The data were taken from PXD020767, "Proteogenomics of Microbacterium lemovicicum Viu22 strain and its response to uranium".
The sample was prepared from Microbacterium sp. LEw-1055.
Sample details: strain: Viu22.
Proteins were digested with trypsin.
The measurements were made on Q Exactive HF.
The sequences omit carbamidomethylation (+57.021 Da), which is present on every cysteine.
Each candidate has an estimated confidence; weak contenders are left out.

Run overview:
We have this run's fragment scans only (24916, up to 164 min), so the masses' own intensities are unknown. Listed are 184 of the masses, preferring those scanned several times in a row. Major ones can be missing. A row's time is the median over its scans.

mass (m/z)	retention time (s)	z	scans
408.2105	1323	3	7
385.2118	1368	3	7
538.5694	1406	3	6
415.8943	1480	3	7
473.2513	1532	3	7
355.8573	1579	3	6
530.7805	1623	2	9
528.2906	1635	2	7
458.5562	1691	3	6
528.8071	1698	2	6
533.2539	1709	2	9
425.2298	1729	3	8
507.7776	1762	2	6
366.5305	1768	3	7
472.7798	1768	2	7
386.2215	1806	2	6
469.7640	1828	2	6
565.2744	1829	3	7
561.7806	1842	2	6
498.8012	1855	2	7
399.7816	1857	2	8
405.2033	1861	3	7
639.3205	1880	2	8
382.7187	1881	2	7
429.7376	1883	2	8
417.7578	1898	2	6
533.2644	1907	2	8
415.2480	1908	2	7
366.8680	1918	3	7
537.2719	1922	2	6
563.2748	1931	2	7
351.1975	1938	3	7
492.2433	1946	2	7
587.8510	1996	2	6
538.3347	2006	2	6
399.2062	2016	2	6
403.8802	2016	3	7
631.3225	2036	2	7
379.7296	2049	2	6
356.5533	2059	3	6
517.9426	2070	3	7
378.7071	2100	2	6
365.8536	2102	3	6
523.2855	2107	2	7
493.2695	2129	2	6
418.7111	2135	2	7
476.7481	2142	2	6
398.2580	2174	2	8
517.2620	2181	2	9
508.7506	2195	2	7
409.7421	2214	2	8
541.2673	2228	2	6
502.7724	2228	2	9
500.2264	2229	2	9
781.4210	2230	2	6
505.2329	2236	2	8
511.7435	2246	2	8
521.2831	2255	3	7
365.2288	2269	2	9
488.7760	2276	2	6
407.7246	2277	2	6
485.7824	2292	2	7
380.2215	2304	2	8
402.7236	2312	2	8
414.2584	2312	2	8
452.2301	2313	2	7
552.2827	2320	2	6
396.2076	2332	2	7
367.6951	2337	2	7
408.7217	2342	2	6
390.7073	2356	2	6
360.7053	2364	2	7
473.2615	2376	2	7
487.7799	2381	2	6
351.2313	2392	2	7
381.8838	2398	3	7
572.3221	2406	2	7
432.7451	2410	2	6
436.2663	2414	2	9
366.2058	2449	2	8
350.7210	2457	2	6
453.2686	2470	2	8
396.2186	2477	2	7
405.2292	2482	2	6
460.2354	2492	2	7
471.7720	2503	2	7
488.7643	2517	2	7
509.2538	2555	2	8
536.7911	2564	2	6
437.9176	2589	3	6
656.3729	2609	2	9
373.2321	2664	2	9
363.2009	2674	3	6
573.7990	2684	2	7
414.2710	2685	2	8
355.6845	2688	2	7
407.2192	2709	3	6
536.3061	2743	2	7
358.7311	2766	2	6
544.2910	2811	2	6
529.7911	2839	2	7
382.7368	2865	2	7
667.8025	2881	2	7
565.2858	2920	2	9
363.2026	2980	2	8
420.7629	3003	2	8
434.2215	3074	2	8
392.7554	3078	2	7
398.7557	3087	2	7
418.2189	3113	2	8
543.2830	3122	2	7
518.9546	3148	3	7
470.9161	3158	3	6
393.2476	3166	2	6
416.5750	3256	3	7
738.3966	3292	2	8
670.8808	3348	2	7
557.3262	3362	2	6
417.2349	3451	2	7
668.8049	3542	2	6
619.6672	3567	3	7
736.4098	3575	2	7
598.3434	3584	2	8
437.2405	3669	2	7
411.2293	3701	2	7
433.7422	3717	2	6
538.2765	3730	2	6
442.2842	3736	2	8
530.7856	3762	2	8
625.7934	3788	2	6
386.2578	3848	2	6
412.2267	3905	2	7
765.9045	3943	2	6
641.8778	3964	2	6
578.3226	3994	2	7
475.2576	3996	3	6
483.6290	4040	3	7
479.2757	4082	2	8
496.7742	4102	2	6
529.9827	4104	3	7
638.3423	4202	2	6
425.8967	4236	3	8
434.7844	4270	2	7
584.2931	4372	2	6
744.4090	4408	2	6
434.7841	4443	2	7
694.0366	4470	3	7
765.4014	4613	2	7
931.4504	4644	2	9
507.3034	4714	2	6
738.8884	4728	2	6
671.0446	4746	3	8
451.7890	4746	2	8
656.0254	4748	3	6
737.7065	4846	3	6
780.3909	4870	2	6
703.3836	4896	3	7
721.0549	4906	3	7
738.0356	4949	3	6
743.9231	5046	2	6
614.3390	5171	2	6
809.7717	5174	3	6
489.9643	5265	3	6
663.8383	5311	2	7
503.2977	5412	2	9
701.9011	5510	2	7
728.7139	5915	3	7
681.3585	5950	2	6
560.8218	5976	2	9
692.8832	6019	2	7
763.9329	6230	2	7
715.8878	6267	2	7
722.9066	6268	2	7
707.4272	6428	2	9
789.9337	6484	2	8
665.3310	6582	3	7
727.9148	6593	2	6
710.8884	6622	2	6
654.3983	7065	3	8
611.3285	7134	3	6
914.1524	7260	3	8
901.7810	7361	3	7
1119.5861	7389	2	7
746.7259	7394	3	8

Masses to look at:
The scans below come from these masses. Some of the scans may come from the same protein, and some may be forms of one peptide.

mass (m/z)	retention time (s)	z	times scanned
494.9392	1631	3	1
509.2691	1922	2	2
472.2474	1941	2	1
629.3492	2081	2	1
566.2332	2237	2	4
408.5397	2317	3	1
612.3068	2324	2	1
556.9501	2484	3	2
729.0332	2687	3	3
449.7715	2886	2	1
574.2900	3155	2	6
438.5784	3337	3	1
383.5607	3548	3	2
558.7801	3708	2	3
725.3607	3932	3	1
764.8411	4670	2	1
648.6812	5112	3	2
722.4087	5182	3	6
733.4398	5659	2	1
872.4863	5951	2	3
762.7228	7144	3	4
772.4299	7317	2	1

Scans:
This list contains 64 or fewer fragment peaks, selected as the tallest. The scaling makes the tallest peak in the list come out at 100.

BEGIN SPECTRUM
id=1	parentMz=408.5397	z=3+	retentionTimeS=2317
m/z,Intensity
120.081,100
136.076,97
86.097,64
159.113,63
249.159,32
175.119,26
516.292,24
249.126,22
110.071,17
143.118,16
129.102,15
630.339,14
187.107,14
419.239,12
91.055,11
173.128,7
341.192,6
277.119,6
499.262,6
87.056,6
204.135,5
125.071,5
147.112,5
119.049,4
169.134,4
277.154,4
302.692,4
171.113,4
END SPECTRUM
Ion assignments: imm(L/I) (86.097), imm(H) (110.071), imm(F) (120.081), y1-H2O (129.102), imm(Y) (136.076), y1 (147.112), y2-NH3 (187.107), y2 (204.135), a2 (249.159), internal FE (277.119), b2 (277.154), y3 (341.192), y5 (499.262)
Top candidate: YIFETASAHGK (firm)

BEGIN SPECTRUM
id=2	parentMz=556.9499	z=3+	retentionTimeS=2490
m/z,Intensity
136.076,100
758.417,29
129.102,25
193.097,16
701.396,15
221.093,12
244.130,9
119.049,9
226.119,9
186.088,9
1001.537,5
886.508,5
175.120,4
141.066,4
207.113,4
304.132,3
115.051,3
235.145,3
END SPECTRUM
Ion assignments: b2 (115.051), imm(Y) (136.076), y1 (175.120), b3 (186.088), internal YG-CO (193.097), internal YG (221.093), internal DK (244.130), y7 (701.396), y8 (758.417), y9 (886.508), y10 (1001.537)
Top candidate: GGAYGYVDKGPTGATVR (good)

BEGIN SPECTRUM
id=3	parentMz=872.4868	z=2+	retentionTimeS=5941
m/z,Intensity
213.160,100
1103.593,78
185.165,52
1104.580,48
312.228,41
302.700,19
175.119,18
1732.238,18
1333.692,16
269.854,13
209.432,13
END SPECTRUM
Ion assignments: y1 (175.119), a2 (185.165), b2 (213.160), b3 (312.228), y11 (1103.593)
Top candidate: VIVVTEPGLFSVAAADR (good)
Protein: Chromosome partitioning protein ParA (NS220_04370, A0A147EZQ4, Microbacterium testaceum)

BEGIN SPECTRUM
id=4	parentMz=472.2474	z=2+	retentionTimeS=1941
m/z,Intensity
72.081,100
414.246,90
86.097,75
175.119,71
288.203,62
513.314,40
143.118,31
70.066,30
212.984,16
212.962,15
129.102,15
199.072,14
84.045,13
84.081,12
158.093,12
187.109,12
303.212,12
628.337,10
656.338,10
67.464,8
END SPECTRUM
Ion assignments: imm(P) (70.066), imm(V) (72.081), imm(E-H2O) (84.045), y1-NH3 (158.093), y1 (175.119), internal SV (187.109), b2-H2O (199.072), y4 (414.246), y5 (513.314), y6 (628.337)
Top candidate: ESVDVPAAR (good)

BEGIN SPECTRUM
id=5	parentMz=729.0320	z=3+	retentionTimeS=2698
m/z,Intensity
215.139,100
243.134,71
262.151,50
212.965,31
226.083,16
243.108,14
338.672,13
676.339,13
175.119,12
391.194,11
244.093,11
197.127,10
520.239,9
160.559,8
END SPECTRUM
Ion assignments: y1 (175.119), a2 (215.139), internal EN-H2O (226.083), internal NQ (243.108), b2 (243.134), internal EN (244.093), y2 (262.151), y5^2+ (338.672), y3 (391.194), y5 (676.339)
Top candidate: LEENQILVSRPDDERESR (good)

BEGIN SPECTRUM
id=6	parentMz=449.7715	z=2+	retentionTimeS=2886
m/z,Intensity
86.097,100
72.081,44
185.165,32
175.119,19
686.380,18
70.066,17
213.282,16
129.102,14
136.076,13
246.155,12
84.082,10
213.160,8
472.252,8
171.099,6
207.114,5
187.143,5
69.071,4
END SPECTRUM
Ion assignments: imm(P) (70.066), imm(V) (72.081), imm(L/I) (86.097), y1 (175.119), a2 (185.165), b2 (213.160), y2 (246.155), y4 (472.252), y6 (686.380)
Top candidate: IVTLPEAR (good); else IVDVTPVR (speculative)
Protein: alanine transaminase (DC432_00690, A0A2T7WYV5, Microbacterium testaceum)

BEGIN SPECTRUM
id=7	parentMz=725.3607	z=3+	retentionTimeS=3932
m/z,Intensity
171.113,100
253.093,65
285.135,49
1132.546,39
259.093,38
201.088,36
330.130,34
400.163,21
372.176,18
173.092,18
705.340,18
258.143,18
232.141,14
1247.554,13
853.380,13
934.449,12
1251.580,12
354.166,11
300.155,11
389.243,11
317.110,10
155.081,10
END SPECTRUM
Ion assignments: -
Top candidate: unassigned

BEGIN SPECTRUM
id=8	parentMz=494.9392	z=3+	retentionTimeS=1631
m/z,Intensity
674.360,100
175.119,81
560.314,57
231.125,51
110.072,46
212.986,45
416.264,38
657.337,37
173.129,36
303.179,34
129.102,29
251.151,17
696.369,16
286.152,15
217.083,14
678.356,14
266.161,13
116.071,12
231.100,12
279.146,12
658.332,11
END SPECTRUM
Ion assignments: imm(H) (110.072), y1 (175.119), internal ES (217.083), internal TE (231.100), internal HI (251.151), b2 (266.161), y2-NH3 (286.152), y2 (303.179), y3 (416.264), y5 (560.314), y6-NH3 (657.337), y6 (674.360), b6-H2O (678.356), b6 (696.369)
Top candidate: KHITESINGSLQR (firm)

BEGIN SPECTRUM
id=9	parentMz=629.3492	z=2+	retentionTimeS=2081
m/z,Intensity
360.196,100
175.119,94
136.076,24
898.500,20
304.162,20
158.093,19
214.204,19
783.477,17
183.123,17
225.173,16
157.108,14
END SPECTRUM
Ion assignments: y1-H2O (157.108), y1-NH3 (158.093), y1 (175.119), y3 (360.196), b7 (783.477), b8 (898.500)
Top candidate: RATLLVEDGQR (good)

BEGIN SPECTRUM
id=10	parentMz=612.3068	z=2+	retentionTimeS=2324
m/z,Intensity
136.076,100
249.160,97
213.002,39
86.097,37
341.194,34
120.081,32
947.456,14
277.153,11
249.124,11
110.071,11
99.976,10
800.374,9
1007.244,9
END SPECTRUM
Ion assignments: imm(L/I) (86.097), imm(H) (110.071), imm(F) (120.081), imm(Y) (136.076), a2 (249.160), b2 (277.153), y3 (341.194), y8 (800.374), y9 (947.456)
Top candidate: YIFETASAHGK (good)

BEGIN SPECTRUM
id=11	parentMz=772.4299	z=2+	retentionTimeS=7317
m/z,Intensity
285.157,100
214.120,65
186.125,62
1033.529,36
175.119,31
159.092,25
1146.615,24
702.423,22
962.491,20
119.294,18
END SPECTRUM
Ion assignments: y1 (175.119), a2 (186.125), b2 (214.120), b3 (285.157), y6 (702.423), y8 (962.491), y9 (1033.529), y10 (1146.615)
Top candidate: NVALLAMEIATLER (firm)

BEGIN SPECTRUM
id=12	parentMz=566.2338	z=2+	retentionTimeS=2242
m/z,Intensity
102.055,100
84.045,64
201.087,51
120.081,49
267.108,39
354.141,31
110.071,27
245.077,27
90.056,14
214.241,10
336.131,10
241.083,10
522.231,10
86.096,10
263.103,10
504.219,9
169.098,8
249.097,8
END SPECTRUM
Ion assignments: imm(E-H2O) (84.045), y1 (90.056), a1 (102.055), imm(H) (110.071), imm(F) (120.081), internal PA (169.098), y2-H2O (201.087), internal DE (245.077), b2-H2O (249.097), internal FD (263.103), b2 (267.108), b3-H2O (336.131), b3 (354.141), b5-H2O (504.219), b5 (522.231)
Top candidate: EHSPAFDEEA (good)

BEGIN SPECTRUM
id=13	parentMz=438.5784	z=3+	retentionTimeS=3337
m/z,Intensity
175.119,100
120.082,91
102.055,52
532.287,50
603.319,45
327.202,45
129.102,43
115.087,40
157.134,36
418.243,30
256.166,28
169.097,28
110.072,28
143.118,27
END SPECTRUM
Ion assignments: imm(E) (102.055), a2 (157.134), y1 (175.119), b3 (256.166), b4 (327.202), y4 (418.243), y5 (532.287), y6 (603.319)
Top candidate: IAAALAEAANSGVR (good)

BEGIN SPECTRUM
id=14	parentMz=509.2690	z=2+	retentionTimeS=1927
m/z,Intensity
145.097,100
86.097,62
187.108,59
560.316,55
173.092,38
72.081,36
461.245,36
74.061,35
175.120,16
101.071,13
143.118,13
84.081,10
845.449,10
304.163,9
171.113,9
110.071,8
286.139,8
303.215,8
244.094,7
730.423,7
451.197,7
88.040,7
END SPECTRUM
Ion assignments: imm(V) (72.081), a1 (74.061), imm(L/I) (86.097), imm(D) (88.040), internal GL-CO (143.118), a2 (145.097), internal GL (171.113), b2 (173.092), y1 (175.120), internal ADG (244.094), internal DGL (286.139), y5 (461.245), y6 (560.316), y8 (730.423), y9 (845.449)
Top candidate: TADGLVATGGR (firm)

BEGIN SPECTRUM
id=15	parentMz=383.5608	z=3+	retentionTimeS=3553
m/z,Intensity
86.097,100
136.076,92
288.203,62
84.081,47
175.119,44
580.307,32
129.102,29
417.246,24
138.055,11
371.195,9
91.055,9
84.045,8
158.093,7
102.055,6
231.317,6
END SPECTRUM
Ion assignments: imm(E-H2O) (84.045), imm(K-NH3) (84.081), imm(L/I) (86.097), imm(E) (102.055), imm(Y) (136.076), y1-NH3 (158.093), y1 (175.119), y2 (288.203), y3 (417.246), y4 (580.307)
Top candidate: LKDVLYEIR (firm)
Protein: alanine transaminase (DC432_00690, A0A2T7WYV5, Microbacterium testaceum)

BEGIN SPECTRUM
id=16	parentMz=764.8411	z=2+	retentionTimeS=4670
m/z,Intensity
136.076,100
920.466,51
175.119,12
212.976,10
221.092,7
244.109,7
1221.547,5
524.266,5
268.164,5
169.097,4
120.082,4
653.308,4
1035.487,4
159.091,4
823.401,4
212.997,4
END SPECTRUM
Ion assignments: imm(F) (120.082), imm(Y) (136.076), internal PA (169.097), y1 (175.119), internal GY (221.092), internal PAV (268.164), y4 (524.266), y5 (653.308), y7 (823.401), y8 (920.466), y9 (1035.487), y11 (1221.547)
Top candidate: SGYGEDPAVEFAMR (firm)

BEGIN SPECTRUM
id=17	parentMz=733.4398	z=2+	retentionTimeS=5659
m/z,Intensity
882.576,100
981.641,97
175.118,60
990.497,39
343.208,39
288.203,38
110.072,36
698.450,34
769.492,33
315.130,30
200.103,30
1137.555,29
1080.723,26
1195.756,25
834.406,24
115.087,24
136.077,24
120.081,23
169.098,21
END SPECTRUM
Ion assignments: a2 (115.087), internal AP (169.098), y1 (175.118), b3 (200.103), y2 (288.203), internal AGAD (315.130), y6 (698.450), y7 (769.492), y8 (882.576), y9 (981.641), y10 (1080.723), y11 (1195.756)
Top candidate: AAGADVVIAPTLVLR (firm)

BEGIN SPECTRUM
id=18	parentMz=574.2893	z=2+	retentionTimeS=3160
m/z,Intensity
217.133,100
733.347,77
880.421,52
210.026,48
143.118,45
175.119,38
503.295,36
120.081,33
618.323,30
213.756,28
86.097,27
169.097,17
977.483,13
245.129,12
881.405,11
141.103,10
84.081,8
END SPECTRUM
Ion assignments: imm(F) (120.081), internal AP-CO (141.103), a2 (143.118), internal AP (169.097), y1 (175.119), internal PF-CO (217.133), internal PF (245.129), y4 (503.295), y5 (618.323), y6 (733.347), y7 (880.421), y8 (977.483)
Top candidate: VAPFDDTQVR (firm)

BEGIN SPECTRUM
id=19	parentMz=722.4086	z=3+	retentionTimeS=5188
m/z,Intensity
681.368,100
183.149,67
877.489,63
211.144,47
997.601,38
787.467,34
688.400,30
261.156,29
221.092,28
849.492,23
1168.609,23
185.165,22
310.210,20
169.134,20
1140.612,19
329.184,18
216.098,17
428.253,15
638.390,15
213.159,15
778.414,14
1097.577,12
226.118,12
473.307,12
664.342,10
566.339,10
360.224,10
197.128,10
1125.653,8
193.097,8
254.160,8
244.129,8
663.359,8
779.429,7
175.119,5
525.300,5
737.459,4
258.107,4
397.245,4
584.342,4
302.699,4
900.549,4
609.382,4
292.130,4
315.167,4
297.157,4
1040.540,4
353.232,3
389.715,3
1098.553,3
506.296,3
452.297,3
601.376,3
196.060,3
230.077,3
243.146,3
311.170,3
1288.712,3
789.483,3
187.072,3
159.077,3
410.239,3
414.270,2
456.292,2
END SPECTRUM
Ion assignments: internal PV-CO (169.134), internal PI-CO (183.149), internal IV-CO (185.165), internal YG-CO (193.097), internal PV (197.128), internal PI (211.144), internal IV (213.159), internal SQ (216.098), internal YG (221.092), internal GAP (226.118), internal ND (230.077), y2-H2O (243.146), y2-NH3 (244.129), b2 (254.160), y2 (261.156), internal YGA (292.130), internal VSQ-H2O (297.157), internal PIV (310.210), internal SQL-H2O (311.170), internal VSQ (315.167), internal SQL (329.184), b3 (353.232), y3 (360.224), b7^2+ (389.715), internal PIVS (397.245), internal PVVN (410.239), internal IVSQ (428.253), b4 (452.297), y4 (473.307), internal PIVSQ (525.300), b5 (566.339), y5-NH3 (584.342), internal PIVSQL (638.390), b6-H2O (663.359), b6-NH3 (664.342), b6 (681.368), y6 (688.400), b7 (778.414), y7 (787.467), a8 (849.492), b8 (877.489), y8 (900.549), y9 (997.601), b9 (1040.540), b10 (1097.577), y11 (1125.653), a11 (1140.612), b11 (1168.609), y12 (1288.712)
Top candidate: RPVVNDPVYGAPIVSQLVNK (firm)

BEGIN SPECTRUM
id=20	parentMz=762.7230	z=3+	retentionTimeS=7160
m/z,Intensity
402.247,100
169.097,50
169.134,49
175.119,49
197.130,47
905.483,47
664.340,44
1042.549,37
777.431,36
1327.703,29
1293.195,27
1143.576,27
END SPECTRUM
Ion assignments: internal PA (169.097), a2 (169.134), y1 (175.119), b2 (197.130), y3 (402.247), y5 (664.340), y6 (777.431), y7 (905.483), y8 (1042.549), b12 (1143.576), y11 (1327.703)
Top candidate: VPAGTDVDFGALTHQLFDNLR (good)

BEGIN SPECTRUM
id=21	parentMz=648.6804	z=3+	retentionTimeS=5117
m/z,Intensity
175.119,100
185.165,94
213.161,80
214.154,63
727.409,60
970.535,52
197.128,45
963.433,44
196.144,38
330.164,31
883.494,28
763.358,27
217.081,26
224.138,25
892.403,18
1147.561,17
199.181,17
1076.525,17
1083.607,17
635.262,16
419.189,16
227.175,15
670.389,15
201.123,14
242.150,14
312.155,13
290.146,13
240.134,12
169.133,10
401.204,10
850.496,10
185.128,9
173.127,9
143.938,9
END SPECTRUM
Ion assignments: y1 (175.119), a2 (214.154), b2-H2O (224.138), b2 (242.150), y2 (290.146), internal ISE-H2O (312.155), internal ISE (330.164), internal SELA (401.204), y3 (419.189), y5 (635.262), y6 (763.358), b8-H2O (850.496), y7 (892.403), y8 (963.433), y9 (1076.525), y10 (1147.561)
Top candidate: QILISELALAEKTDEDR (firm)

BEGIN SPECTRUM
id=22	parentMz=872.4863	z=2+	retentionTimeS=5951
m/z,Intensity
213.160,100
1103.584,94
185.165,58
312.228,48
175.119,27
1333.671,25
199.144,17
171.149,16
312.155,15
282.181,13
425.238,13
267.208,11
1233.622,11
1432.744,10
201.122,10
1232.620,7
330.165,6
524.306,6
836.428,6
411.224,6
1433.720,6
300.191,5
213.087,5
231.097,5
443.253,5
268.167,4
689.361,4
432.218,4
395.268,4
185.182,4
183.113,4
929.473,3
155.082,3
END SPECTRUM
Same precursor as scan 3 and at about the same time. The peaks in common include that scan's b2, b3, y1 and y11.
Ion assignments: internal PG (155.082), internal VV-CO (171.149), y1 (175.119), internal VT-H2O (183.113), a2 (185.165), internal VV (199.144), internal VT (201.122), internal TE-H2O (213.087), b2 (213.160), internal TE (231.097), internal PGL (268.167), internal VVT-H2O (282.181), internal VVT (300.191), internal VTE-H2O (312.155), b3 (312.228), internal VTE (330.165), y4 (432.218), y7 (689.361), y8 (836.428), y11 (1103.584), y12 (1232.620), y13 (1333.671), y14 (1432.744)
Top candidate: VIVVTEPGLFSVAAADR (firm)
Protein: Chromosome partitioning protein ParA (NS220_04370, A0A147EZQ4, Microbacterium testaceum)

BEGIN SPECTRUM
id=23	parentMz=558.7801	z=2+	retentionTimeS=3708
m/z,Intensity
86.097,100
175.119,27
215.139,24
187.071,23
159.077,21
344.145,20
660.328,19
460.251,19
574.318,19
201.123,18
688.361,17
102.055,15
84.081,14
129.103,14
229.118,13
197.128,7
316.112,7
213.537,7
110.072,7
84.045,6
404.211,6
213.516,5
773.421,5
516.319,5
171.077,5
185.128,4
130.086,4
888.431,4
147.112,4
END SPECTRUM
Ion assignments: imm(E-H2O) (84.045), imm(L/I) (86.097), imm(E) (102.055), internal EG-CO (159.077), y1 (175.119), internal LA (185.128), internal EG (187.071), a2 (201.123), b2 (229.118), b3 (344.145), y4 (460.251), y6 (660.328), y7 (773.421)
Top candidate: LDDLAEGLDR (firm)

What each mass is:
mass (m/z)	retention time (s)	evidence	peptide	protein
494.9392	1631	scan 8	KHITESINGSLQR	-
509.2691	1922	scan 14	TADGLVATGGR	-
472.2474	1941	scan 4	ESVDVPAAR	-
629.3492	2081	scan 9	RATLLVEDGQR	-
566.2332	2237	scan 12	EHSPAFDEEA	-
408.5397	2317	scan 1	YIFETASAHGK	-
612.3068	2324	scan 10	YIFETASAHGK	-
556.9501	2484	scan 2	GGAYGYVDKGPTGATVR	-
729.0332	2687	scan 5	LEENQILVSRPDDERESR	-
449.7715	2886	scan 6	IVTLPEAR	alanine transaminase (A0A2T7WYV5)
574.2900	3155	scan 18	VAPFDDTQVR	-
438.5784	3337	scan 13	IAAALAEAANSGVR	-
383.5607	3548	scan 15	LKDVLYEIR	alanine transaminase (A0A2T7WYV5)
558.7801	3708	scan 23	LDDLAEGLDR	-
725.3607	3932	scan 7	no label	-
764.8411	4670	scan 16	SGYGEDPAVEFAMR	-
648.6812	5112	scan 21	QILISELALAEKTDEDR	-
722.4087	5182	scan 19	RPVVNDPVYGAPIVSQLVNK	-
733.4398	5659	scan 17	AAGADVVIAPTLVLR	-
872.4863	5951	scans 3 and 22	VIVVTEPGLFSVAAADR	Chromosome partitioning protein ParA (A0A147EZQ4)
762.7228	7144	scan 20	VPAGTDVDFGALTHQLFDNLR	-
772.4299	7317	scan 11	NVALLAMEIATLER	-

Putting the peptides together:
- Scans 6 and 15: 2 peptides of alanine transaminase (DC432_00690, A0A2T7WYV5, Microbacterium testaceum). These scans cover residues 13-21 and 383-390 of its 408 residues.